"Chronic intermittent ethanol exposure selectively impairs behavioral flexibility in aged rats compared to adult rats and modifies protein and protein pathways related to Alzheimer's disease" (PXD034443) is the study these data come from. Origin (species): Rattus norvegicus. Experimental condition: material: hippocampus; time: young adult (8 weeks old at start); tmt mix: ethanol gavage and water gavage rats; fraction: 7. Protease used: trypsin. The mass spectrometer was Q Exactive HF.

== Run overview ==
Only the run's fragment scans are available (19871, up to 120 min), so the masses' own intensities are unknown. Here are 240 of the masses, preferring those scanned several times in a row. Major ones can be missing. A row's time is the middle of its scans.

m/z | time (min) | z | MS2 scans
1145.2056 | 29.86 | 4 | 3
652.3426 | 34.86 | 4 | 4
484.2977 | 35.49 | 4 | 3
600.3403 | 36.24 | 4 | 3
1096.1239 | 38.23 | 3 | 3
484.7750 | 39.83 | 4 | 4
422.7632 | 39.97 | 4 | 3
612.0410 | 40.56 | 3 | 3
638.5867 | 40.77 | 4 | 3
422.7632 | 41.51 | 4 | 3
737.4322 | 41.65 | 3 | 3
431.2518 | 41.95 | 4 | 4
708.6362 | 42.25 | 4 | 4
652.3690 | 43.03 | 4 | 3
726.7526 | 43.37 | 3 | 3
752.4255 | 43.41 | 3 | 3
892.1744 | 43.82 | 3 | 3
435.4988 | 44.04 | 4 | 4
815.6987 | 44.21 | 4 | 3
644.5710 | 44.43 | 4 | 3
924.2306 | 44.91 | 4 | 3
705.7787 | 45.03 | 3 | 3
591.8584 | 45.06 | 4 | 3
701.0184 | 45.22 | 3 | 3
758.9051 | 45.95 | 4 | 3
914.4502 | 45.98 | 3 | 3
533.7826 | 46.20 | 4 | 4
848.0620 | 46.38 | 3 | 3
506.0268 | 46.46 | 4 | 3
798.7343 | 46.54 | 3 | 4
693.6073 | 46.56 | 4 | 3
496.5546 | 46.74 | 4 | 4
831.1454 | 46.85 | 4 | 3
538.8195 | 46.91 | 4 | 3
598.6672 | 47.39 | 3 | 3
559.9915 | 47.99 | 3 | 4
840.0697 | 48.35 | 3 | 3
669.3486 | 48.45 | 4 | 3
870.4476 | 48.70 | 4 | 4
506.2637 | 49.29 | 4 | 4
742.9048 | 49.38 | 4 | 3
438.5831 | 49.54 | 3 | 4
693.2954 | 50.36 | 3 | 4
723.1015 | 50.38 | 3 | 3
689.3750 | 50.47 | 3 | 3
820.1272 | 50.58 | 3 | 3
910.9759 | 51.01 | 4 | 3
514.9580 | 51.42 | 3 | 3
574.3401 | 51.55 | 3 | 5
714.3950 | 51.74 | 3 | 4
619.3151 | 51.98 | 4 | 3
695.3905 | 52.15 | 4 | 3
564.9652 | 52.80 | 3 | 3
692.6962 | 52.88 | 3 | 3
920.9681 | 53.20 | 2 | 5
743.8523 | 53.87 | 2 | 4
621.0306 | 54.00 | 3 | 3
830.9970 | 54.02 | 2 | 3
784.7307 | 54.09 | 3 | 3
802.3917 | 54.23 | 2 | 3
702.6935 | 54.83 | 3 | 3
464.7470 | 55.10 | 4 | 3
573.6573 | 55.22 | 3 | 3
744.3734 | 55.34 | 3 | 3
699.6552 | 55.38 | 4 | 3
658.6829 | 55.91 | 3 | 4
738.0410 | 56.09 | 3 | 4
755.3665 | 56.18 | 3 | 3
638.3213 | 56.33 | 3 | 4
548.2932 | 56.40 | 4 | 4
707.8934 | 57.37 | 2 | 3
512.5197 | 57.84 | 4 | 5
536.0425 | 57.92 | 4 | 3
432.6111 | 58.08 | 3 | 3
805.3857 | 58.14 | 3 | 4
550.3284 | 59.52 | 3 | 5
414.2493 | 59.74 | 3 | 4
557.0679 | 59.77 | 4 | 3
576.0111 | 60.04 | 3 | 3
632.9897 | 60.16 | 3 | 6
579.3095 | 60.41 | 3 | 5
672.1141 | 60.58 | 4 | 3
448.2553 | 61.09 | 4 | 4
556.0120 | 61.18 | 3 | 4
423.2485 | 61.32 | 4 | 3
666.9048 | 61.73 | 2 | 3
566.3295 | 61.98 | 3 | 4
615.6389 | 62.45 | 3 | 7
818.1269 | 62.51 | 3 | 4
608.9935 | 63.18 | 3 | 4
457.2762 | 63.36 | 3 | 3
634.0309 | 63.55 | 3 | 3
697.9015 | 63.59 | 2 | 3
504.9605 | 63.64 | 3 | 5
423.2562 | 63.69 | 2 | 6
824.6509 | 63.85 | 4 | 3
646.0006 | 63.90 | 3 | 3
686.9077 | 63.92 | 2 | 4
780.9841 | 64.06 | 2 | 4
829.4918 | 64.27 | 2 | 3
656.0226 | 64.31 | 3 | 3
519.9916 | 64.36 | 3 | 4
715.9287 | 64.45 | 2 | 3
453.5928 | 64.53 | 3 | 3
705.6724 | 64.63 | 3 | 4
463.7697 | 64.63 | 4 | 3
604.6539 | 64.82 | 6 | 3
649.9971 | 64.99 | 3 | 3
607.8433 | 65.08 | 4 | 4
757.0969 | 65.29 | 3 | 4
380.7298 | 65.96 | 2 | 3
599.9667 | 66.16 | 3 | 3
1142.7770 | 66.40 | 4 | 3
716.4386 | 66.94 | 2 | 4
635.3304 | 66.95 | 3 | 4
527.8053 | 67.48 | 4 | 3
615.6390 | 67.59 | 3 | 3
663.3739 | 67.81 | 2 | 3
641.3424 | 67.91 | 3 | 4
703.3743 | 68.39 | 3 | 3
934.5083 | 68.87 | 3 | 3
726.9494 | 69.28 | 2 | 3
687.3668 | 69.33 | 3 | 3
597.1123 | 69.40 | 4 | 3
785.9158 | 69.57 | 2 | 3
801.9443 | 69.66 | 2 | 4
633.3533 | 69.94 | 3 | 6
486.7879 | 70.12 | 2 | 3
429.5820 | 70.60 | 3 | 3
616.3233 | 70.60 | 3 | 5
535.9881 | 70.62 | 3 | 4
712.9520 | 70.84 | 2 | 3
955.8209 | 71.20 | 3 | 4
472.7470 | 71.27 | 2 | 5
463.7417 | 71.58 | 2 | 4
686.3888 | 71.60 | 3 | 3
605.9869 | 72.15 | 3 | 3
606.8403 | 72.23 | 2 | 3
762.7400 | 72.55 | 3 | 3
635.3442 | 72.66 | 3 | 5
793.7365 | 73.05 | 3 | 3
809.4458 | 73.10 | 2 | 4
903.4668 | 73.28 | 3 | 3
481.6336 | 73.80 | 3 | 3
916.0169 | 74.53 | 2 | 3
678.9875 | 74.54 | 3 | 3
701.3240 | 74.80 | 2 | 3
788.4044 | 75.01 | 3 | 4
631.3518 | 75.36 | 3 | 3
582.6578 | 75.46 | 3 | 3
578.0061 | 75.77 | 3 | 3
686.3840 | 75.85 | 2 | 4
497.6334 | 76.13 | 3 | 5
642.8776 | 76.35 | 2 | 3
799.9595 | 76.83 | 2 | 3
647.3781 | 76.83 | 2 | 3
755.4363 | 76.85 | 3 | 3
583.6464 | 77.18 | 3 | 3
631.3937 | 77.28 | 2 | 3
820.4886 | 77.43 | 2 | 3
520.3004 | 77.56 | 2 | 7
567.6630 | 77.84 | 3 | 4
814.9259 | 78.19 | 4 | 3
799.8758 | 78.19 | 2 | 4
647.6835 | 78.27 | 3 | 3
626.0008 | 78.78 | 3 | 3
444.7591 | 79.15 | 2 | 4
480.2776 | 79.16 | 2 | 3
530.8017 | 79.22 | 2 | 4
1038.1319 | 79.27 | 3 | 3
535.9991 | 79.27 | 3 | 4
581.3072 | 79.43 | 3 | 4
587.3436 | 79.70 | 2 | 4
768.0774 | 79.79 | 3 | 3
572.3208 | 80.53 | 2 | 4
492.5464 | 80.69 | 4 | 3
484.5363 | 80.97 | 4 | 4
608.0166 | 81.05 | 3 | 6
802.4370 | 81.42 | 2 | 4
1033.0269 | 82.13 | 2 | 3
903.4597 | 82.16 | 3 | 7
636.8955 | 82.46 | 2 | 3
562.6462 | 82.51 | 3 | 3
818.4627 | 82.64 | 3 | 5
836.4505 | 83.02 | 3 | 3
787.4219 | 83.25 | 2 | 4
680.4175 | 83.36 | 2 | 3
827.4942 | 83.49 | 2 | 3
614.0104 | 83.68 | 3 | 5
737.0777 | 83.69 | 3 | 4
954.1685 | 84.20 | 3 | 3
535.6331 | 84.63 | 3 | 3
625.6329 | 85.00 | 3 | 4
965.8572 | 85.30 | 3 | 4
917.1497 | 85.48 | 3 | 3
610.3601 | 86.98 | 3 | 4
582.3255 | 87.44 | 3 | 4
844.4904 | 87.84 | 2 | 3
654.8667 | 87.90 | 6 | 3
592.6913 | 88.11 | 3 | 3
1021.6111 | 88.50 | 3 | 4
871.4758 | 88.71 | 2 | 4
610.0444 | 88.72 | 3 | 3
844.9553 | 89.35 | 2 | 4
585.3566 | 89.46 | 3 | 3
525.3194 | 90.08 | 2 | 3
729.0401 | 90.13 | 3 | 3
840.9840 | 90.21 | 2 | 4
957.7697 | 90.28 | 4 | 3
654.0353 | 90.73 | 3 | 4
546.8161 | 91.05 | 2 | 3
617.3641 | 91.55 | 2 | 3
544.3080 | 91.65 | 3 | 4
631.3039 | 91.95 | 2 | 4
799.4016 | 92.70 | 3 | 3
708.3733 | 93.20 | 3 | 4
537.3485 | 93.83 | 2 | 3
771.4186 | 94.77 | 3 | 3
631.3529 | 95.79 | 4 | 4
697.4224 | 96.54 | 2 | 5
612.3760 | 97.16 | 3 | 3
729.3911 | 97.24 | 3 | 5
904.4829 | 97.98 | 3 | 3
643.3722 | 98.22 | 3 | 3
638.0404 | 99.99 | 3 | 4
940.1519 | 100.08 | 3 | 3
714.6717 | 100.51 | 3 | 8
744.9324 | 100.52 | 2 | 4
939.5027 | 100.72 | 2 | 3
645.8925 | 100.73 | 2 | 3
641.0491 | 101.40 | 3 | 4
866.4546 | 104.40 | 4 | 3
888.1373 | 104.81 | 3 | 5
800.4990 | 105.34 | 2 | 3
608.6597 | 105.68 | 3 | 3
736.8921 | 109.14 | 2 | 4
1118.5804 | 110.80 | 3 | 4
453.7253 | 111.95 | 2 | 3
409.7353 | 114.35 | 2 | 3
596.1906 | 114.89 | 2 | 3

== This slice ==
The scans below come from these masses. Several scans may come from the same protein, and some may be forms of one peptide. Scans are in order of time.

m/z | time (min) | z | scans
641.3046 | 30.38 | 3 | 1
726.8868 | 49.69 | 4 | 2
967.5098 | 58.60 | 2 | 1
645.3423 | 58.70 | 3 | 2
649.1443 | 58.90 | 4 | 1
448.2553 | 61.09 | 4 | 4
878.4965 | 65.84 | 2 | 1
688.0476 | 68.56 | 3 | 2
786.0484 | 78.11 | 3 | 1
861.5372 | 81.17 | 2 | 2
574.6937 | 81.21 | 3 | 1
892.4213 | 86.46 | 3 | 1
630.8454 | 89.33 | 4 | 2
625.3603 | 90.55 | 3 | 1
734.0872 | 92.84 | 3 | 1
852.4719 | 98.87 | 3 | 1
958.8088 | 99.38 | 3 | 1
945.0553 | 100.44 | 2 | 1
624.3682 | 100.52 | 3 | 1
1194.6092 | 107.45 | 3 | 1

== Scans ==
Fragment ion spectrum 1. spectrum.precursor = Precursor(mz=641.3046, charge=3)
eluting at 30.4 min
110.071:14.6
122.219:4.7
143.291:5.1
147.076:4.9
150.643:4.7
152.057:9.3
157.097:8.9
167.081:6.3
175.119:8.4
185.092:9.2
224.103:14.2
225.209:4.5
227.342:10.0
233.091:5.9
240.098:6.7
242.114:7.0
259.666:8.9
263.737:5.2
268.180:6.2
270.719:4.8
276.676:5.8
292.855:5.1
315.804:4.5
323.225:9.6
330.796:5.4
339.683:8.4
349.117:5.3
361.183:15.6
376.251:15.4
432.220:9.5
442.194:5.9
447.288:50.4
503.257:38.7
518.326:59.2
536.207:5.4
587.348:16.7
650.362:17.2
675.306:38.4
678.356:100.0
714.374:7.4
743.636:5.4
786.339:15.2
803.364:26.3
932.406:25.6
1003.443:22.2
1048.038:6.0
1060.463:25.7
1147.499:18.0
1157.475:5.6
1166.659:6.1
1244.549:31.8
Ranking:
1. [TMTpro]-AAAC[Carbamidomethyl]PSGAEQGDAAGER (near certain)
Protein: Neuronal pentraxin receptor (Nptxr, O35764)
Peaks accounted for:
| m/z | ion |
|---|---|
| 678.356 | b4 |
| 518.326 | b3 |
| 447.288 | b2 |
| 503.257 | y5 |
| 675.306 | y7 |
| 1244.549 | y13 |
| 803.364 | y8 |
| 1060.463 | y11 |
| 932.406 | y9 |
| 1003.443 | y10 |
| 1147.499 | y12 |
| 650.362 | a4 |
| 361.183 | y3 |
| 376.251 | b1 |
| 786.339 | y8-NH3 |
| 224.103 | int(PSG-H2O) |
| 432.220 | y4 |
| 185.092 | int(PS) |
| 157.097 | int(PS-CO) |
| 175.119 | y1 |
| 242.114 | int(PSG) |
| 167.081 | int(PS-H2O) |
| 442.194 | int(PSGAE) |

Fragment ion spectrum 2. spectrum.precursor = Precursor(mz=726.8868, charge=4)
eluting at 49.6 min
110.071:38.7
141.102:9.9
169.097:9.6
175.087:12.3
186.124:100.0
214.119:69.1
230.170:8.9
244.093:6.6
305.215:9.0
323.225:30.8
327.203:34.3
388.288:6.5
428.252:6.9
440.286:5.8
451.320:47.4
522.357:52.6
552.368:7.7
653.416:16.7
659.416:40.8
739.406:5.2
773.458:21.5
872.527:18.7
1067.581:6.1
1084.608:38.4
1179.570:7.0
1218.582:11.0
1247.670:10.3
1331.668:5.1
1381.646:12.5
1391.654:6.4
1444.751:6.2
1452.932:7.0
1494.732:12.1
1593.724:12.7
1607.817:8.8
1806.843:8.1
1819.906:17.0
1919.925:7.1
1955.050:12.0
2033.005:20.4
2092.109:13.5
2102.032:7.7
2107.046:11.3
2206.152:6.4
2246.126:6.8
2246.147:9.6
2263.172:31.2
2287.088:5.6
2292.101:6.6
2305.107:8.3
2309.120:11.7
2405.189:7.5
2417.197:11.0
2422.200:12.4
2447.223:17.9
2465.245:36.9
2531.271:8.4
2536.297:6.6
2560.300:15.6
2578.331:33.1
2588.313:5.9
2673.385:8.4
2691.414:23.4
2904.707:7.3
Ranking:
1. [TMTpro]-NVIIW[Oxidation]GNHSSTQYPDVNHAK[TMTpro] (long shot)
Protein: Malate dehydrogenase, cytoplasmic (Mdh1, O88989), if the peptide is right
Peaks accounted for:
| m/z | ion |
|---|---|
| 522.357 | y2 |
| 451.320 | y1 |
| 659.416 | y3 |
| 110.071 | imm. H |
| 1084.608 | y7 |
| 773.458 | y4 |
| 2033.005 | b15 |
| 872.527 | y5 |
| 1247.670 | y8 |
| 305.215 | tag ion |
| 428.252 | y5-NH3++ |
| 2246.126 | b17 |
| 1067.581 | y7-NH3 |

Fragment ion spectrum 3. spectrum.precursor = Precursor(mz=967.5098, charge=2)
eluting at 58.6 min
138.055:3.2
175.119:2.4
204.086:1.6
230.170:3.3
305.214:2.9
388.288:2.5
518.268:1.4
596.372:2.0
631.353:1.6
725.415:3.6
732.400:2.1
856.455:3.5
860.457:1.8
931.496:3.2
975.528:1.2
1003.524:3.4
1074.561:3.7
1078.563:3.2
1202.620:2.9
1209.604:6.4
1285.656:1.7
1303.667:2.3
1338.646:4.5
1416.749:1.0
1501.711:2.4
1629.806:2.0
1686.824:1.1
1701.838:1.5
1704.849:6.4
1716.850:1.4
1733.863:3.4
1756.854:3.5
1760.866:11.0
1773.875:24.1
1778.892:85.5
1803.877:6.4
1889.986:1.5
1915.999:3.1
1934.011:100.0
Ranking:
1. K[TMTpro]YEMFAQTLQQSR (likely)
2. [TMTpro]-KYEMFAQTLQQSR (long shot)
Protein: Transitional endoplasmic reticulum ATPase (Vcp, P46462)
Fragments explained for the leading candidate:
| m/z | ion |
|---|---|
| 1934.011 | prec |
| 1209.604 | y10 |
| 1338.646 | y11 |
| 1074.561 | b6 |
| 725.415 | b3 |
| 856.455 | b4 |
| 1003.524 | b5 |
| 1078.563 | y9 |
| 931.496 | y8 |
| 1202.620 | b7 |
| 305.214 | tag ion |
| 175.119 | y1 |
| 1501.711 | y12 |
| 1303.667 | b8 |
| 732.400 | y6 |
| 596.372 | b2 |
| 860.457 | y7 |
| 1285.656 | b8-H2O |
| 631.353 | y5 |
| 518.268 | y4 |
| 975.528 | a5 |
| 1416.749 | b9 |

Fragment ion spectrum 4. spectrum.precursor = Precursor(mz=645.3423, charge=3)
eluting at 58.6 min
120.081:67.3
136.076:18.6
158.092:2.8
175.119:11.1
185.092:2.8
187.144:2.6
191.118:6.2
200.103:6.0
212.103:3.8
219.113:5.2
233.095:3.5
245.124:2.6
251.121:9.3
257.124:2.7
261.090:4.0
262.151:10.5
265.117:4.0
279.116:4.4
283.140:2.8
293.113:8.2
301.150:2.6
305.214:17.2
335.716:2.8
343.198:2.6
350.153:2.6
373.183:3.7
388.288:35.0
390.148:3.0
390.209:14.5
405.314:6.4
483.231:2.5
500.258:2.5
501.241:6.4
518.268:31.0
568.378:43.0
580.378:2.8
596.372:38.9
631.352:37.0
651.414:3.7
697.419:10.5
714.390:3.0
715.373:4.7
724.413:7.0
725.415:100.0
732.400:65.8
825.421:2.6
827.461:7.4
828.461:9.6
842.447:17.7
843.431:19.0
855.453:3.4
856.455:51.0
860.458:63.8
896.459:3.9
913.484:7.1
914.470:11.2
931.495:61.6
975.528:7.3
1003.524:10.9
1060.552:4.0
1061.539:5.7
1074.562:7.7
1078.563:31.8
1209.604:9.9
Ranking:
1. K[TMTpro]YEMFAQTLQQSR (very likely)
Protein: Transitional endoplasmic reticulum ATPase (Vcp, P46462)
Peaks accounted for:
| m/z | ion |
|---|---|
| 725.415 | b3 |
| 120.081 | imm. F |
| 732.400 | y6 |
| 860.458 | y7 |
| 931.495 | y8 |
| 856.455 | b4 |
| 568.378 | a2 |
| 596.372 | b2 |
| 631.352 | y5 |
| 1078.563 | y9 |
| 518.268 | y4 |
| 843.431 | y7-NH3 |
| 136.076 | imm. Y |
| 842.447 | y7-H2O |
| 305.214 | tag ion |
| 390.209 | y3 |
| 914.470 | y8-NH3 |
| 175.119 | y1 |
| 1003.524 | b5 |
| 697.419 | a3 |
| 262.151 | y2 |
| 1209.604 | y10 |
| 828.461 | a4 |
| 251.121 | y4-NH3++ |
| 293.113 | int(YE) |
| 1074.562 | b6 |
| 975.528 | a5 |
| 913.484 | y8-H2O |
| 501.241 | y4-NH3 |
| 405.314 | a1 |
| 191.118 | int(FA-CO) |
| 200.103 | int(AQ) |
| 1061.539 | y9-NH3 |
| 219.113 | int(FA) |
| 715.373 | y6-NH3 |
| 279.116 | int(MF) |
| 261.090 | int(EM) |
| 265.117 | int(YE-CO) |
| 1060.552 | y9-H2O |
| 373.183 | y3-NH3 |
| 233.095 | int(EM-CO) |
| 714.390 | y6-H2O |
| 283.140 | int(AQT-H2O) |
| 158.092 | y1-NH3 |
| 257.124 | int(QQ) |
| 245.124 | y2-NH3 |
| 301.150 | int(AQT) |
| 350.153 | int(MFA) |
| 343.198 | int(QTL) |
| 500.258 | y4-H2O |

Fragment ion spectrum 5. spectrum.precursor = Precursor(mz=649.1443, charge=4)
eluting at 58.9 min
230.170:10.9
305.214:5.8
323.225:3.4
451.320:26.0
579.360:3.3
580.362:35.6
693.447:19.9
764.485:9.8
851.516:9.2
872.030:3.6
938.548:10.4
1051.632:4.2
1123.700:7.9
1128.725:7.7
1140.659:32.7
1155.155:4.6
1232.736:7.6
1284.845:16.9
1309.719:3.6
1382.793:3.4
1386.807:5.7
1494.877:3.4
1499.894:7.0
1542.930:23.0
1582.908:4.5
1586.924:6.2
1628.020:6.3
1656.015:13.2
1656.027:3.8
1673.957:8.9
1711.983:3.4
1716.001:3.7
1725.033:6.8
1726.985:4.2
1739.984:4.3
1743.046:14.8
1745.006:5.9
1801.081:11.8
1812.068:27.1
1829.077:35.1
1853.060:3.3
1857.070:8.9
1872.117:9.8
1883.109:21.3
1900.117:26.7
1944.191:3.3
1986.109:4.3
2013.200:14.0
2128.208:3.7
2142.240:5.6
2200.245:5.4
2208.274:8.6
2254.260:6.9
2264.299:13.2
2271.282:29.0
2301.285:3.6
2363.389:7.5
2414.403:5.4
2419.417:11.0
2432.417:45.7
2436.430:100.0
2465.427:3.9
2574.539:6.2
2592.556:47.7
Ranking:
1. [TMTpro]-K[TMTpro]K[TMTpro]DEELSSALEK[TMTpro] (near certain)
Protein: Tumor susceptibility gene 101 protein (Tsg101, Q6IRE4)
Peaks accounted for:
| m/z | ion |
|---|---|
| 580.362 | y2 |
| 1812.068 | b8-H2O |
| 451.320 | y1 |
| 1542.930 | b5 |
| 1883.109 | b9-H2O |
| 693.447 | y3 |
| 1284.845 | b3 |
| 1743.046 | b7 |
| 1656.015 | b6 |
| 938.548 | y6 |
| 764.485 | y4 |
| 851.516 | y5 |
| 1725.033 | b7-H2O |
| 1628.020 | a6 |
| 305.214 | tag ion |
| 1051.632 | y7 |
| 1309.719 | y9 |
| 872.030 | b7++ |

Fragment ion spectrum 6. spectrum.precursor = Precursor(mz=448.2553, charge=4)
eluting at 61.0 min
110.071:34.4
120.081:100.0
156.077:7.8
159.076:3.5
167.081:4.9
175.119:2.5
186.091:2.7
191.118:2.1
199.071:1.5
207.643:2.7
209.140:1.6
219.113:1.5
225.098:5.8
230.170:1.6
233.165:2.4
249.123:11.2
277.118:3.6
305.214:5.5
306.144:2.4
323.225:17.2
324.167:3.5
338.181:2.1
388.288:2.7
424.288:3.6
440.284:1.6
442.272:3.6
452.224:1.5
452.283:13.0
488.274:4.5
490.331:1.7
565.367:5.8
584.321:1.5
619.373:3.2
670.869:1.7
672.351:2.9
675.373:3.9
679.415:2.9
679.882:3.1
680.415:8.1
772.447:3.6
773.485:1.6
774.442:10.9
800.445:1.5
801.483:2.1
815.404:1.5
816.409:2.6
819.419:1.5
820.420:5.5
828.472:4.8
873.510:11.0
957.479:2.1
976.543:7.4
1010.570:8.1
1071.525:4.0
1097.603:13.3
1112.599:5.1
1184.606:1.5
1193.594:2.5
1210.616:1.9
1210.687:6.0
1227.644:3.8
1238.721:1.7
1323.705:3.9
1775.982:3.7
Ranking: no confident match

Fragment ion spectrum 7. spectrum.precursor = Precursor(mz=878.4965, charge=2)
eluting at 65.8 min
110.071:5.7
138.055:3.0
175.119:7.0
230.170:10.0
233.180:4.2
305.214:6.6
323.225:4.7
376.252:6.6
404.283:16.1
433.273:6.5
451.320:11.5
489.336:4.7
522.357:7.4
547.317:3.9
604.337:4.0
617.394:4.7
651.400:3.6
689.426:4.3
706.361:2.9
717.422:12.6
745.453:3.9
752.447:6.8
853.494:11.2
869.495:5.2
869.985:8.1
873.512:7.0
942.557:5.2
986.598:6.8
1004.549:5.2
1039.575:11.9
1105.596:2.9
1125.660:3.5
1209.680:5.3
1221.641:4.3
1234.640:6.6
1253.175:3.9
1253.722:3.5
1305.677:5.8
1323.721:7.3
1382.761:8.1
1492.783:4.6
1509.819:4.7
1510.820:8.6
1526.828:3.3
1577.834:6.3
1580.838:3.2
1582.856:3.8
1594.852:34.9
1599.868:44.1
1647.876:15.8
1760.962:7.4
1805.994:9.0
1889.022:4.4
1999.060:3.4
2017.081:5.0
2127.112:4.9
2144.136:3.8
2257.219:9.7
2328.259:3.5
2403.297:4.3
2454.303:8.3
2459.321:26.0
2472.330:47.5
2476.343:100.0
Ranking:
1. [TMTpro]-QNGLWTTEAK[TMTpro] (near certain)
Protein: Brain and acute leukemia cytoplasmic protein (Baalc, Q920K5)
Peaks accounted for:
| m/z | ion |
|---|---|
| 717.422 | b4 |
| 1039.575 | y6 |
| 451.320 | y1 |
| 853.494 | y5 |
| 869.985 | prec-NH3++ |
| 522.357 | y2 |
| 1323.721 | y9 |
| 752.447 | y4 |
| 305.214 | tag ion |
| 1234.640 | b8 |
| 433.273 | b1 |
| 1305.677 | b9 |
| 1209.680 | y8 |
| 1004.549 | b6 |
| 869.495 | prec-H2O++ |
| 689.426 | a4 |
| 604.337 | b3 |
| 547.317 | b2 |
| 651.400 | y3 |
| 1105.596 | b7 |

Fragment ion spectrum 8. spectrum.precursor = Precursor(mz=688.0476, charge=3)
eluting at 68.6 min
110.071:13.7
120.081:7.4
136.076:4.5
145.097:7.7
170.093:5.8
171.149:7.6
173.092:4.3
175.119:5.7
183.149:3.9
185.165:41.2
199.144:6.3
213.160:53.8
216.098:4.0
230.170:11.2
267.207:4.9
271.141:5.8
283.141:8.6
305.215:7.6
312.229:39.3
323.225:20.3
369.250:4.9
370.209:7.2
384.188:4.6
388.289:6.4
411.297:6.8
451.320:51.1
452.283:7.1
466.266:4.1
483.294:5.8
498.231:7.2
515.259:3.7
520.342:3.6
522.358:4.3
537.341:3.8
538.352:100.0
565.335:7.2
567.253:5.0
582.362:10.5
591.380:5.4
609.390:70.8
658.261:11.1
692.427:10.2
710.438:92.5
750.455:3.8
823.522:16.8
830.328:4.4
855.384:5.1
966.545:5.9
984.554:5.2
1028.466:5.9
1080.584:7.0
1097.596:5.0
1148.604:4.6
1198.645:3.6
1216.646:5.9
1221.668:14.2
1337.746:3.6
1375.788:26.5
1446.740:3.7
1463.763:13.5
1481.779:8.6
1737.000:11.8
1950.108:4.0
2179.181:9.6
Ranking:
1. VIVVGNPANTNC[Carbamidomethyl]LTASK[TMTpro] (near certain)
Protein: Malate dehydrogenase, cytoplasmic (Mdh1, O88989)
Peaks accounted for:
| m/z | ion |
|---|---|
| 538.352 | y2 |
| 710.438 | y4 |
| 609.390 | y3 |
| 213.160 | b2 |
| 451.320 | y1 |
| 185.165 | a2 |
| 312.229 | b3 |
| 823.522 | y5 |
| 1463.763 | y11-NH3 |
| 658.261 | int(PANTNC[Carbamidomethyl]) |
| 582.362 | b6 |
| 692.427 | y4-H2O |
| 283.141 | int(NPA) |
| 145.097 | int(TA-CO) |
| 171.149 | int(VV-CO) |
| 305.215 | tag ion |
| 498.231 | int(PANTN) |
| 565.335 | b6-NH3 |
| 370.209 | int(VVGN) |
| 411.297 | b4 |
| 199.144 | int(VV) |
| 271.141 | int(VGN) |
| 591.380 | y3-H2O |
| 1097.596 | y7 |
| 369.250 | int(IVVG) |
| 384.188 | int(PANT) |
| 173.092 | int(TA) |
| 216.098 | int(NT) |
| 750.455 | b8 |
| 520.342 | y2-H2O |
| 1198.645 | y8 |

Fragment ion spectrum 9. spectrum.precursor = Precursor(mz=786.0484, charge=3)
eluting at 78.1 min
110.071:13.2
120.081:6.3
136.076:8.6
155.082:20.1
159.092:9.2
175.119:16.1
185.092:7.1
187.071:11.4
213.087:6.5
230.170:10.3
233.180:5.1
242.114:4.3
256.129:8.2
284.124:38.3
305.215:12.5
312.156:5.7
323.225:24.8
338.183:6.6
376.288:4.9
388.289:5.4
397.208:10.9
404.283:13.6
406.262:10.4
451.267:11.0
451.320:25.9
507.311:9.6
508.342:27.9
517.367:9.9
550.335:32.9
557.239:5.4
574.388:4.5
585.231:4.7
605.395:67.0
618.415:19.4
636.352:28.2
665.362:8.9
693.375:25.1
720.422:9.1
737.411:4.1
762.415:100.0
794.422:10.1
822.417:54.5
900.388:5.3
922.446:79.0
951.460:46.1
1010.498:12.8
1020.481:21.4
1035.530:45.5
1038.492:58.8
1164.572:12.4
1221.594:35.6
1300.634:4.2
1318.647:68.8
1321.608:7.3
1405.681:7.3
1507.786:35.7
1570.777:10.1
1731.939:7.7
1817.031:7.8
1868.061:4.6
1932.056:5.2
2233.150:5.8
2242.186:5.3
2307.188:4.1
Ranking:
1. [TMTpro]-TTEGEESPGELC[Carbamidomethyl]PDVLYR (near certain)
Protein: Protein misato homolog 1 (Msto1, A6J6B0)
Peaks accounted for:
| m/z | ion |
|---|---|
| 762.415 | y6 |
| 922.446 | y7 |
| 1318.647 | y11 |
| 1038.492 | b7 |
| 822.417 | b5 |
| 951.460 | b6 |
| 1035.530 | y8 |
| 284.124 | int(PGE) |
| 1221.594 | y10 |
| 550.335 | y4 |
| 636.352 | b3 |
| 693.375 | b4 |
| 1020.481 | b7-H2O |
| 155.082 | int(PG) |
| 175.119 | y1 |
| 1010.498 | a7 |
| 305.215 | tag ion |
| 1164.572 | y9 |
| 187.071 | int(EG) |
| 451.267 | y3 |
| 397.208 | int(PGEL) |
| 406.262 | b1 |
| 794.422 | a5 |
| 507.311 | b2 |
| 665.362 | y5 |
| 136.076 | imm. Y |
| 1405.681 | y12 |
| 1321.608 | b10 |
| 185.092 | int(SP) |
| 338.183 | y2 |
| 213.087 | int(PD) |
| 312.156 | int(PDV) |
| 557.239 | int(PGELC[Carbamidomethyl]) |
| 242.114 | int(SPG) |
| 1300.634 | y11-H2O |

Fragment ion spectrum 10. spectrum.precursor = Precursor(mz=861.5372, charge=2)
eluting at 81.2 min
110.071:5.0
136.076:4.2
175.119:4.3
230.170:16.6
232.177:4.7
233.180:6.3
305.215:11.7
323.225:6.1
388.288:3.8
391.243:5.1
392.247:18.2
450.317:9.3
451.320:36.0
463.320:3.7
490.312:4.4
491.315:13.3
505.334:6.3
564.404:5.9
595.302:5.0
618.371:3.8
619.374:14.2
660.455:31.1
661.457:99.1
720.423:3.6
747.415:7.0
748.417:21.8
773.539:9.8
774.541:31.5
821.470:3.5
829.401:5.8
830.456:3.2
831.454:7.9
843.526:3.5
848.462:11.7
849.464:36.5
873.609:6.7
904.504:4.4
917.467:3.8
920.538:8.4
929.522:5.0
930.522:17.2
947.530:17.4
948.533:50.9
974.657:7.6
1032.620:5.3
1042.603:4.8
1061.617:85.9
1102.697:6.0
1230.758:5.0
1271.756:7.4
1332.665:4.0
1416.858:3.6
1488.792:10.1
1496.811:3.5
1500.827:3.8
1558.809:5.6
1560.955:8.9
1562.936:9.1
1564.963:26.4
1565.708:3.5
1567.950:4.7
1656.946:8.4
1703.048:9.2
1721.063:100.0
Ranking:
1. [TMTpro]-SVQETVLPIK[TMTpro] (near certain)
Protein: Isoform B of Methyl-CpG-binding protein 2 (Mecp2, Q00566-2) (or a close relative)
Peaks accounted for:
| m/z | ion |
|---|---|
| 661.457 | y3 |
| 1061.617 | b7 |
| 948.533 | b6 |
| 849.464 | b5 |
| 451.320 | y1 |
| 774.541 | y4 |
| 748.417 | b4 |
| 392.247 | b1 |
| 930.522 | b6-H2O |
| 619.374 | b3 |
| 491.315 | b2 |
| 305.215 | tag ion |
| 920.538 | a6 |
| 831.454 | b5-H2O |
| 974.657 | y6 |
| 1271.756 | b9 |
| 873.609 | y5 |
| 564.404 | y2 |
| 463.320 | a2 |
| 720.423 | a4 |
| 821.470 | a5 |

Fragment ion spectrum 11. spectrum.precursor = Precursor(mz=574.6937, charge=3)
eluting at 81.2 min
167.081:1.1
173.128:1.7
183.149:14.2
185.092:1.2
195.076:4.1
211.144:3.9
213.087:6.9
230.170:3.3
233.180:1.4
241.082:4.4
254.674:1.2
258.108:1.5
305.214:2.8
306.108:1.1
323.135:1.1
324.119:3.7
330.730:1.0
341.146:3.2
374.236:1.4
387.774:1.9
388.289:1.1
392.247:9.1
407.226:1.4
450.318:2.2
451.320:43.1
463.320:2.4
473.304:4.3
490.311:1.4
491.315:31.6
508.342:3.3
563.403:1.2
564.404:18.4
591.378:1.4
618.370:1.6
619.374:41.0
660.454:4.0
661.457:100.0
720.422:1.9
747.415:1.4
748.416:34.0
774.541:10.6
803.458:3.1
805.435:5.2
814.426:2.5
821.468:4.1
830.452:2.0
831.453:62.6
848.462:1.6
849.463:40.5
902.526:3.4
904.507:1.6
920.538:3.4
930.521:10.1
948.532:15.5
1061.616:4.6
Same neutral mass as scan 10, in a different charge state and at about the same time. Recurring here: scan 10's b4, b5, b6, b7, y1, y2, y3 and y4.
Ranking:
1. [TMTpro]-SVQETVLPIK[TMTpro] (near certain)
Protein: Isoform B of Methyl-CpG-binding protein 2 (Mecp2, Q00566-2) (or a close relative)
Peaks accounted for:
| m/z | ion |
|---|---|
| 661.457 | y3 |
| 831.453 | b5-H2O |
| 451.320 | y1 |
| 619.374 | b3 |
| 849.463 | b5 |
| 748.416 | b4 |
| 491.315 | b2 |
| 564.404 | y2 |
| 948.532 | b6 |
| 183.149 | int(LP-CO) |
| 774.541 | y4 |
| 930.521 | b6-H2O |
| 392.247 | b1 |
| 1061.616 | b7 |
| 473.304 | b2-H2O |
| 821.468 | a5 |
| 211.144 | int(LP) |
| 920.538 | a6 |
| 305.214 | tag ion |
| 463.320 | a2 |
| 720.422 | a4 |
| 387.774 | y4++ |
| 258.108 | int(QE) |
| 591.378 | a3 |

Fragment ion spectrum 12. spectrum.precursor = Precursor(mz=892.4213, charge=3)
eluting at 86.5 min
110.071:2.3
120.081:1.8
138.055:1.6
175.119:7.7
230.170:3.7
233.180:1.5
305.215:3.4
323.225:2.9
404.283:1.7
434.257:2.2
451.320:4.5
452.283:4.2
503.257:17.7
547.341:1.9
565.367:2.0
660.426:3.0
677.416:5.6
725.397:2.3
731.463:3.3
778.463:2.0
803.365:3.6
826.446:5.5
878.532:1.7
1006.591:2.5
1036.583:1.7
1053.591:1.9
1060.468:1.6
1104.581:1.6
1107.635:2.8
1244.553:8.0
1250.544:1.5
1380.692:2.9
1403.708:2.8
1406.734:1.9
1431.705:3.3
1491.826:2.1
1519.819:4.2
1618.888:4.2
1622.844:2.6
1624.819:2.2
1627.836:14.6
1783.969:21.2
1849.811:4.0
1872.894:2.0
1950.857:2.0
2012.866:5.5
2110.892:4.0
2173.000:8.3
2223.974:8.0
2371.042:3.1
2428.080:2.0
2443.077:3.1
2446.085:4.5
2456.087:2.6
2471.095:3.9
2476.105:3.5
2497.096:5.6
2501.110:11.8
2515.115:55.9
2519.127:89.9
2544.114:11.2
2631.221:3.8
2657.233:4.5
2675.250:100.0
Ranking: unidentified

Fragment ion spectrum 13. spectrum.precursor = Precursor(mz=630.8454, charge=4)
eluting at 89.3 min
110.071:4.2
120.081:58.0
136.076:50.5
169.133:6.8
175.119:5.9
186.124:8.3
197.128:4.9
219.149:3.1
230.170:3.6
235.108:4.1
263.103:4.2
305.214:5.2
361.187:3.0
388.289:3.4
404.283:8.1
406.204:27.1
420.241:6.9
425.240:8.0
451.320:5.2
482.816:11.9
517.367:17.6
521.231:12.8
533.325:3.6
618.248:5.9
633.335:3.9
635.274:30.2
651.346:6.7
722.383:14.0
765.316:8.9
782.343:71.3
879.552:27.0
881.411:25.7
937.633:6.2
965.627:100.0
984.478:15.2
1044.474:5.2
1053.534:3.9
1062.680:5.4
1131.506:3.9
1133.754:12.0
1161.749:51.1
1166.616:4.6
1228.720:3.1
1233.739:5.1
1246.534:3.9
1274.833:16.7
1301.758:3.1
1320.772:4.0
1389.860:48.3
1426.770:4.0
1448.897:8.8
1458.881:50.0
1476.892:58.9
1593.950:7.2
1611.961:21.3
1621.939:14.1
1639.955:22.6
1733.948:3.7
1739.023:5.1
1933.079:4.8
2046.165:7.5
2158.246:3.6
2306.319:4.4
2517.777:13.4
Ranking:
1. [TMTpro]-DLK[TMTpro]PVLDSYVFNDGSSR (near certain)
Protein: Tumor susceptibility gene 101 protein (Tsg101, Q6IRE4)
Peaks accounted for:
| m/z | ion |
|---|---|
| 965.627 | b3 |
| 782.343 | y7 |
| 1476.892 | b8 |
| 120.081 | imm. F |
| 1161.749 | b5 |
| 136.076 | imm. Y |
| 1458.881 | b8-H2O |
| 1389.860 | b7 |
| 635.274 | y6 |
| 406.204 | y4 |
| 881.411 | y8 |
| 1639.955 | b9 |
| 1611.961 | a9 |
| 1274.833 | b6 |
| 1621.939 | b9-H2O |
| 521.231 | y5 |
| 1133.754 | a5 |
| 765.316 | y7-NH3 |
| 1448.897 | a8 |
| 425.240 | int(PVLD) |
| 420.241 | b1 |
| 169.133 | int(PV-CO) |
| 937.633 | a3 |
| 175.119 | y1 |
| 618.248 | y6-NH3 |
| 1062.680 | b4 |
| 1044.474 | y9 |
| 305.214 | tag ion |
| 1739.023 | b10 |
| 197.128 | int(PV) |
| 1131.506 | y10 |
| 1246.534 | y11 |
| 533.325 | b2 |
| 361.187 | int(VFN) |

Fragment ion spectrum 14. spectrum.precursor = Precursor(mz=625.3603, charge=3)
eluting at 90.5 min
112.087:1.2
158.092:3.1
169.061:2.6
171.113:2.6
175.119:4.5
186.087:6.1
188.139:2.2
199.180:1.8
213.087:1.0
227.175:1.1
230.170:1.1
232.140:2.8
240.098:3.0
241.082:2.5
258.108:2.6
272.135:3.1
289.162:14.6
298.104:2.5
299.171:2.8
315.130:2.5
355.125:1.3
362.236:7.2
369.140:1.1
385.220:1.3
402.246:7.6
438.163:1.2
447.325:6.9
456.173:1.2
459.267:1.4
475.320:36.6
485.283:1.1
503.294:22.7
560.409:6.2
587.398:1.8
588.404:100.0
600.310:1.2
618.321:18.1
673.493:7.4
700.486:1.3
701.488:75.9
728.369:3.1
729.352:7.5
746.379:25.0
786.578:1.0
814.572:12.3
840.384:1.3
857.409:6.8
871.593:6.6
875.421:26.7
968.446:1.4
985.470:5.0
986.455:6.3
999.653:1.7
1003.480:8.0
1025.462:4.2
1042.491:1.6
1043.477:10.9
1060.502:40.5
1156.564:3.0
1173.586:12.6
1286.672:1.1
Ranking:
1. [TMTpro]-GILILGQEQDTLGGR (near certain)
Protein: Neuronal pentraxin receptor (Nptxr, O35764)
Peaks accounted for:
| m/z | ion |
|---|---|
| 588.404 | b3 |
| 701.488 | b4 |
| 1060.502 | y10 |
| 475.320 | b2 |
| 875.421 | y8 |
| 746.379 | y7 |
| 503.294 | y5 |
| 618.321 | y6 |
| 289.162 | y3 |
| 1173.586 | y11 |
| 814.572 | b5 |
| 1043.477 | y10-NH3 |
| 1003.480 | y9 |
| 402.246 | y4 |
| 729.352 | y7-NH3 |
| 673.493 | a4 |
| 362.236 | b1 |
| 447.325 | a2 |
| 857.409 | y8-H2O |
| 871.593 | b6 |
| 986.455 | y9-NH3 |
| 560.409 | a3 |
| 186.087 | int(GQ) |
| 985.470 | y9-H2O |
| 175.119 | y1 |
| 728.369 | y7-H2O |
| 272.135 | y3-NH3 |
| 158.092 | y1-NH3 |
| 1156.564 | y11-NH3 |
| 240.098 | int(QE-H2O) |
| 232.140 | y2 |
| 299.171 | int(LGQ) |
| 258.108 | int(QE) |
| 171.113 | int(LG) |
| 315.130 | int(GQE) |
| 199.180 | int(IL-CO) |
| 999.653 | b7 |
| 1042.491 | y10-H2O |
| 385.220 | y4-NH3 |
| 112.087 | imm. R-NH3 |
| 600.310 | y6-H2O |
| 485.283 | y5-H2O |
| 227.175 | int(IL) |
| 1286.672 | y12 |
| 786.578 | a5 |

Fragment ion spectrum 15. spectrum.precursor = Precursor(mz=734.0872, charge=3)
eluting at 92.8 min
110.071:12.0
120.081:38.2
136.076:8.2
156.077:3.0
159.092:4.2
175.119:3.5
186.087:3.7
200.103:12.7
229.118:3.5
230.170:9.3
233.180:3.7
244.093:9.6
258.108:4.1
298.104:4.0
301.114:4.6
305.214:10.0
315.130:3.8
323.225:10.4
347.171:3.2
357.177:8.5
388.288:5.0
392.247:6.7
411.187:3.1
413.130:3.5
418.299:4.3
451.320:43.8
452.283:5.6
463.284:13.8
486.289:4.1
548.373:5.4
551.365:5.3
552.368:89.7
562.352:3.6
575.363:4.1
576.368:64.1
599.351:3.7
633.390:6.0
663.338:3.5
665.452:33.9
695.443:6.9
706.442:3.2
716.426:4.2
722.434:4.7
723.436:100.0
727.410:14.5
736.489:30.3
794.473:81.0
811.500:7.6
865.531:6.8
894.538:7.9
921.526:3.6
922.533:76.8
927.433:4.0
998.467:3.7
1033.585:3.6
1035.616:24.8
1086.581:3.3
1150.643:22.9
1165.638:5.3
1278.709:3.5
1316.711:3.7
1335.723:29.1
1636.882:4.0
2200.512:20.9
Ranking:
1. [TMTpro]-SALFAQLN[Deamidated]QGEAITK[TMTpro] (near certain)
Protein: Adenylyl cyclase-associated protein 2 (Cap2, P52481)
Peaks accounted for:
| m/z | ion |
|---|---|
| 723.436 | b4 |
| 552.368 | y2 |
| 794.473 | b5 |
| 922.533 | b6 |
| 576.368 | b3 |
| 451.320 | y1 |
| 120.081 | imm. F |
| 665.452 | y3 |
| 736.489 | y4 |
| 1335.723 | b10 |
| 1035.616 | b7 |
| 1150.643 | b8 |
| 463.284 | b2 |
| 200.103 | int(AQ) |
| 305.214 | tag ion |
| 244.093 | int(N[Deamidated]Q) |
| 357.177 | int(QLN[Deamidated]) |
| 894.538 | a6 |
| 695.443 | a4 |
| 865.531 | y5 |
| 392.247 | b1 |
| 548.373 | a3 |
| 1165.638 | y8 |
| 301.114 | int(N[Deamidated]QG) |
| 258.108 | int(GEA) |
| 315.130 | int(QGE) |
| 186.087 | int(QG) |
| 1033.585 | y7-NH3 |
| 1278.709 | b9 |
| 229.118 | int(LN[Deamidated]) |
| 347.171 | int(FAQ) |

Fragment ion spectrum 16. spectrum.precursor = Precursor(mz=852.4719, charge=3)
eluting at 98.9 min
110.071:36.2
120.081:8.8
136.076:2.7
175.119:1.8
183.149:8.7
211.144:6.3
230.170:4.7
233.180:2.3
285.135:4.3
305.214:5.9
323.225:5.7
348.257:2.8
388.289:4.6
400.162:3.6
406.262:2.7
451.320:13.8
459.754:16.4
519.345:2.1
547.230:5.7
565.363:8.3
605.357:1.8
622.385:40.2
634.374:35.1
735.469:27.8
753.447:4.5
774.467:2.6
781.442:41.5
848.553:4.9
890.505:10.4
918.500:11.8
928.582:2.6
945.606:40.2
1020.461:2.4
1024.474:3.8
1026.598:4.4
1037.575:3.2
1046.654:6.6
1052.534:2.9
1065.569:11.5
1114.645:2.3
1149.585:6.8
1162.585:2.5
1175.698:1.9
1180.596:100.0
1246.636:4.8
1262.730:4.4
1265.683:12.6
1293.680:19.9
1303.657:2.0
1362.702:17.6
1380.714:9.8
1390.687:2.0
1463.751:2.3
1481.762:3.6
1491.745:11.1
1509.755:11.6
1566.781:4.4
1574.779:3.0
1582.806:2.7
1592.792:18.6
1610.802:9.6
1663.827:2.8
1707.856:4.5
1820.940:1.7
Ranking:
1. [TMTpro]-TLDFHFDISETPIIGNK[TMTpro] (near certain)
Protein: FRY like transcription coactivator (Fryl, D3ZQY4)
Peaks accounted for:
| m/z | ion |
|---|---|
| 1180.596 | b7 |
| 781.442 | b4 |
| 622.385 | y3 |
| 945.606 | y6 |
| 110.071 | imm. H |
| 634.374 | b3 |
| 735.469 | y4 |
| 1293.680 | b8 |
| 1592.792 | b11-H2O |
| 1362.702 | b9-H2O |
| 459.754 | b5++ |
| 451.320 | y1 |
| 1265.683 | a8 |
| 918.500 | b5 |
| 1509.755 | b10 |
| 1065.569 | b6 |
| 1491.745 | b10-H2O |
| 890.505 | a5 |
| 1380.714 | b9 |
| 1610.802 | b11 |
| 120.081 | imm. F |
| 183.149 | int(PI-CO) |
| 565.363 | y2 |
| 1046.654 | y7 |
| 211.144 | int(PI) |
| 305.214 | tag ion |
| 547.230 | int(DFHF) |
| 848.553 | y5 |
| 753.447 | a4 |
| 1707.856 | b12 |
| 1262.730 | y9 |
| 285.135 | int(FH) |
| 1481.762 | a10 |
| 400.162 | int(DFH) |
| 1037.575 | a6 |
| 1582.806 | a11 |
| 406.262 | b1 |
| 928.582 | y6-NH3 |
| 1162.585 | b7-H2O |
| 519.345 | b2 |
| 1175.698 | y8 |
| 605.357 | y3-NH3 |
| 1820.940 | b13 |

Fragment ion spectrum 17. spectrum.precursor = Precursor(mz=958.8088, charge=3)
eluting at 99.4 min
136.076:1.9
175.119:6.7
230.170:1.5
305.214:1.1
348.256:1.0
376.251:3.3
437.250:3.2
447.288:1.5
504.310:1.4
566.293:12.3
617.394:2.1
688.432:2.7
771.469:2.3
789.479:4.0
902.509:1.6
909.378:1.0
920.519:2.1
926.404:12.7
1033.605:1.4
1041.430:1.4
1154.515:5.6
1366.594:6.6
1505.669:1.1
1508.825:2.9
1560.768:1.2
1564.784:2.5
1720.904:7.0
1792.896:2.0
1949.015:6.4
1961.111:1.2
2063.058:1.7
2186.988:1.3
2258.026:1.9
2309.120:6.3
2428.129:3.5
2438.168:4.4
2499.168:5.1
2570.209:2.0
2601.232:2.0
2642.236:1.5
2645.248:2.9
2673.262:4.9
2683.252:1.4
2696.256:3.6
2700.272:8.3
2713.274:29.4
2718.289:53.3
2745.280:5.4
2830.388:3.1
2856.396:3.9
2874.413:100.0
Ranking:
1. [TMTpro]-AAGLATMISTMRPDIDNMDEYVR (near certain)
Protein: Splicing factor 3B subunit 1 (Sf3b1, G3V7T6)
Peaks accounted for:
| m/z | ion |
|---|---|
| 2874.413 | prec |
| 926.404 | y7 |
| 566.293 | y4 |
| 1720.904 | b14 |
| 175.119 | y1 |
| 1366.594 | y11 |
| 1949.015 | b16 |
| 2309.120 | b19 |
| 1154.515 | y9 |
| 2499.168 | y22 |
| 2438.168 | b20 |
| 789.479 | b6 |
| 2428.129 | y21 |
| 376.251 | b1 |
| 437.250 | y3 |
| 1508.825 | b12 |
| 688.432 | b5 |
| 771.469 | b6-H2O |
| 920.519 | b7 |
| 617.394 | b4 |
| 2601.232 | b21 |
| 2258.026 | y19 |
| 136.076 | imm. Y |
| 2063.058 | b17 |
| 902.509 | b7-H2O |
| 447.288 | b2 |
| 1033.605 | b8 |
| 504.310 | b3 |
| 1041.430 | y8 |
| 2683.252 | b22-NH3 |
| 2186.988 | y18 |
| 1505.669 | y12-NH3 |
| 305.214 | tag ion |
| 348.256 | a1 |
| 909.378 | y7-NH3 |

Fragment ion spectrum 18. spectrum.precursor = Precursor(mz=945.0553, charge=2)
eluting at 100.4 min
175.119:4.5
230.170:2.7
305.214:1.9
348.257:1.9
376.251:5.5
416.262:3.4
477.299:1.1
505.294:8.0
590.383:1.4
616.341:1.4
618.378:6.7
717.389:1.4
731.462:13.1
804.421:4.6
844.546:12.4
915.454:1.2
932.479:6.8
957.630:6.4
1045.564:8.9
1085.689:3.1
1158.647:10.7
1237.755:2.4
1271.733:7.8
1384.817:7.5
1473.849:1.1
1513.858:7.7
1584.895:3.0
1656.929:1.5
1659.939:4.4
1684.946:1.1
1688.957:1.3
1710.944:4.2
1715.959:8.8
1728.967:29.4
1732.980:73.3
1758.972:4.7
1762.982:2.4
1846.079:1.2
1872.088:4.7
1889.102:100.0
Ranking:
1. [TMTpro]-AELLLLQSTAEQLR (near certain)
Protein: Neuronal pentraxin receptor (Nptxr, O35764)
Peaks accounted for:
| m/z | ion |
|---|---|
| 1889.102 | prec |
| 731.462 | b4 |
| 844.546 | b5 |
| 1158.647 | y10 |
| 1045.564 | y9 |
| 505.294 | b2 |
| 1271.733 | y11 |
| 1513.858 | y13 |
| 1384.817 | y12 |
| 932.479 | y8 |
| 618.378 | b3 |
| 957.630 | b6 |
| 376.251 | b1 |
| 804.421 | y7 |
| 175.119 | y1 |
| 416.262 | y3 |
| 1085.689 | b7 |
| 305.214 | tag ion |
| 348.257 | a1 |
| 590.383 | a3 |
| 616.341 | y5 |
| 717.389 | y6 |
| 915.454 | y8-NH3 |
| 477.299 | a2 |
| 1473.849 | b11 |

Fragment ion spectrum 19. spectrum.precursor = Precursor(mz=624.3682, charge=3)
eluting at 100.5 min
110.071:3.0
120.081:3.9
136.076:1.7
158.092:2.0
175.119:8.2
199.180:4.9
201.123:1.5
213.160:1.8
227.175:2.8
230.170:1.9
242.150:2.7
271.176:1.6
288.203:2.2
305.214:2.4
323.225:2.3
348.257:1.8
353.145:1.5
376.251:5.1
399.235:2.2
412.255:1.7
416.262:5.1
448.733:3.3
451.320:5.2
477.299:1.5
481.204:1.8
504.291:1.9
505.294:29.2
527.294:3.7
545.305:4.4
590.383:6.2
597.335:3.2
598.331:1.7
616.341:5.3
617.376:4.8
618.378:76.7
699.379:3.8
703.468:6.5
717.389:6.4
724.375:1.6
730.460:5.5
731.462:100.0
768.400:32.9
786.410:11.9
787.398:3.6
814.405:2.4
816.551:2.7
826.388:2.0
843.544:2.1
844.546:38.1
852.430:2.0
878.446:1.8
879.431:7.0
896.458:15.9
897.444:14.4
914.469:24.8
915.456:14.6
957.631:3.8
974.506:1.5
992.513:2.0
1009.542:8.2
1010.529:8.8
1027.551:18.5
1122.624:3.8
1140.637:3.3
Against scan 18, this peptide measures about 18.01 Da lighter. Recurring here: scan 18's b3, b4, b5, b6, y1, y3, y5 and y6. Moved by the same mass: scan 18's y7 to 786.410, y8 to 914.469, y9 to 1027.551, y10 to 1140.637.
Ranking:
1. [TMTpro]-AELLLLQS[Dehydrated]TAEQLR (likely)
2. [TMTpro]-AELLLLQST[Dehydrated]AEQLR (long shot)
Protein: Neuronal pentraxin receptor (Nptxr, O35764)
Fragments explained for the leading candidate:
| m/z | ion |
|---|---|
| 731.462 | b4 |
| 618.378 | b3 |
| 844.546 | b5 |
| 768.400 | y7-H2O |
| 505.294 | b2 |
| 914.469 | y8 |
| 1027.551 | y9 |
| 896.458 | y8-H2O |
| 897.444 | y8-NH3 |
| 786.410 | y7 |
| 1010.529 | y9-NH3 |
| 175.119 | y1 |
| 1009.542 | y9-H2O |
| 703.468 | a4 |
| 717.389 | y6 |
| 590.383 | a3 |
| 616.341 | y5 |
| 416.262 | y3 |
| 376.251 | b1 |
| 199.180 | int(LL-CO) |
| 545.305 | y4 |
| 957.631 | b6 |
| 699.379 | y6-H2O |
| 1122.624 | y10-H2O |
| 527.294 | y4-H2O |
| 448.733 | y8-H2O++ |
| 1140.637 | y10 |
| 227.175 | int(LL) |
| 242.150 | int(LQ) |
| 816.551 | a5 |
| 305.214 | tag ion |
| 399.235 | y3-NH3 |
| 288.203 | y2 |
| 158.092 | y1-NH3 |
| 348.257 | a1 |
| 598.331 | y5-H2O |
| 271.176 | y2-NH3 |
| 477.299 | a2 |

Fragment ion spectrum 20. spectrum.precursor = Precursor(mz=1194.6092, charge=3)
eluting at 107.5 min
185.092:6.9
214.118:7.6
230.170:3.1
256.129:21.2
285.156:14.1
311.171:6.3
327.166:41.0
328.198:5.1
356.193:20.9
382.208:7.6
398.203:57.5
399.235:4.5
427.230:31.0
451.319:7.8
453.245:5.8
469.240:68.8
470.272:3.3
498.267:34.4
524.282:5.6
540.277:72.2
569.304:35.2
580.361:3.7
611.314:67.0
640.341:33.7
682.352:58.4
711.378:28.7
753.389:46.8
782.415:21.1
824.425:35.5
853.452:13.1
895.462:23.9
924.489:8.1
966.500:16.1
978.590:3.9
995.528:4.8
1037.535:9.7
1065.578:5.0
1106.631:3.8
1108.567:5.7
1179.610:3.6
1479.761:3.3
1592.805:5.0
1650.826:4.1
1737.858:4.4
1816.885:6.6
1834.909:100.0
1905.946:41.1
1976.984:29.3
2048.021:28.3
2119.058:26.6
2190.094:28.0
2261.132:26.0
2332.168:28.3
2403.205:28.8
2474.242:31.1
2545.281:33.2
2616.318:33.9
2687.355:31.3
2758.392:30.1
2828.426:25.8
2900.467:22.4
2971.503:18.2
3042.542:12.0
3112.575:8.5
Ranking:
1. [Acetyl]-AAAAAAAAAAAAAAAAAAAAAAAAPSGGGGGEEERLEEK[TMTpro] (near certain)
Protein: Isoform B of Methyl-CpG-binding protein 2 (Mecp2, Q00566-2)
Peaks accounted for:
| m/z | ion |
|---|---|
| 1834.909 | y15 |
| 540.277 | b7 |
| 469.240 | b6 |
| 611.314 | b8 |
| 682.352 | b9 |
| 398.203 | b5 |
| 753.389 | b10 |
| 1905.946 | y16 |
| 327.166 | b4 |
| 824.425 | b11 |
| 2616.318 | y26 |
| 2545.281 | y25 |
| 2687.355 | y27 |
| 2474.242 | y24 |
| 2758.392 | y28 |
| 1976.984 | y17 |
| 2403.205 | y23 |
| 2048.021 | y18 |
| 2332.168 | y22 |
| 2190.094 | y20 |
| 2119.058 | y19 |
| 2261.132 | y21 |
| 895.462 | b12 |
| 2900.467 | y30 |
| 256.129 | b3 |
| 2971.503 | y31 |
| 966.500 | b13 |
| 285.156 | int(AAAA) |
| 3042.542 | y32 |
| 1037.535 | b14 |
| 451.319 | y1 |
| 214.118 | int(AAA) |
| 185.092 | b2 |
| 1816.885 | y15-H2O |
| 311.171 | int(AAAP) |
| 1108.567 | b15 |
| 1592.805 | y34++ |
| 399.235 | int(ERL) |
| 1737.858 | y14 |
| 1650.826 | y13 |
| 978.590 | y5 |
| 580.361 | y2 |
| 1179.610 | b16 |
| 1479.761 | y10 |

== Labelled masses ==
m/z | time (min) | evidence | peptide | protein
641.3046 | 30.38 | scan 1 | [TMTpro]-AAAC[Carbamidomethyl]PSGAEQGDAAGER | Nptxr
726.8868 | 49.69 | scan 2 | [TMTpro]-NVIIW[Oxidation]GNHSSTQYPDVNHAK[TMTpro] (only a guess) | Mdh1, if the peptide is right
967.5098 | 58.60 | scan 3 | K[TMTpro]YEMFAQTLQQSR (site uncertain) | Vcp
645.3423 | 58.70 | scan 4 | K[TMTpro]YEMFAQTLQQSR | Vcp
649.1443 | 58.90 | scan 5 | [TMTpro]-K[TMTpro]K[TMTpro]DEELSSALEK[TMTpro] | Tsg101
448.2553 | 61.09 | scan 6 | unlabelled | -
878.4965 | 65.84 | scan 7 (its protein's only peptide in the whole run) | [TMTpro]-QNGLWTTEAK[TMTpro] | Baalc (rests on one peptide)
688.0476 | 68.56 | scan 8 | VIVVGNPANTNC[Carbamidomethyl]LTASK[TMTpro] | Mdh1
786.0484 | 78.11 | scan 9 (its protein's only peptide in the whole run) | [TMTpro]-TTEGEESPGELC[Carbamidomethyl]PDVLYR | Msto1 (rests on one peptide)
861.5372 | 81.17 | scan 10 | [TMTpro]-SVQETVLPIK[TMTpro] | Mecp2 (or a close relative)
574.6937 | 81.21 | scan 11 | [TMTpro]-SVQETVLPIK[TMTpro] | Mecp2 (or a close relative)
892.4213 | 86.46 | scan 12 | unlabelled | -
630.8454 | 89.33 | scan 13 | [TMTpro]-DLK[TMTpro]PVLDSYVFNDGSSR | Tsg101
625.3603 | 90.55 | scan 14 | [TMTpro]-GILILGQEQDTLGGR | Nptxr
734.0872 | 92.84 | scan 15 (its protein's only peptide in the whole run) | [TMTpro]-SALFAQLN[Deamidated]QGEAITK[TMTpro] | Cap2 (rests on one peptide)
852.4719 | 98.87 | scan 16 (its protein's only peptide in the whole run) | [TMTpro]-TLDFHFDISETPIIGNK[TMTpro] | Fryl (rests on one peptide)
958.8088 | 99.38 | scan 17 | [TMTpro]-AAGLATMISTMRPDIDNMDEYVR | Sf3b1
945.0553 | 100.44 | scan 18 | [TMTpro]-AELLLLQSTAEQLR | Nptxr
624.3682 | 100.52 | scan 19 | [TMTpro]-AELLLLQS[Dehydrated]TAEQLR (site uncertain) | Nptxr
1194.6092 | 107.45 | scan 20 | [Acetyl]-AAAAAAAAAAAAAAAAAAAAAAAAPSGGGGGEEERLEEK[TMTpro] | Mecp2

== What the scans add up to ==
- Scans 1, 14, 18 and 19: 3 peptides of Neuronal pentraxin receptor (Nptxr, O35764). These scans cover residues 99-129 and 412-426 of its 494 residues.
- Scans 5 and 13: 2 peptides of Tumor susceptibility gene 101 protein (Tsg101, Q6IRE4). These scans cover residues 34-50 and 294-305 of its 391 residues.
- Scans 10, 11 and 20: 2 peptides of Isoform B of Methyl-CpG-binding protein 2 (Mecp2, Q00566-2). These scans cover residues 2-40 and 323-332 of its 520 residues. 1 of the peptides could also come from a close relative.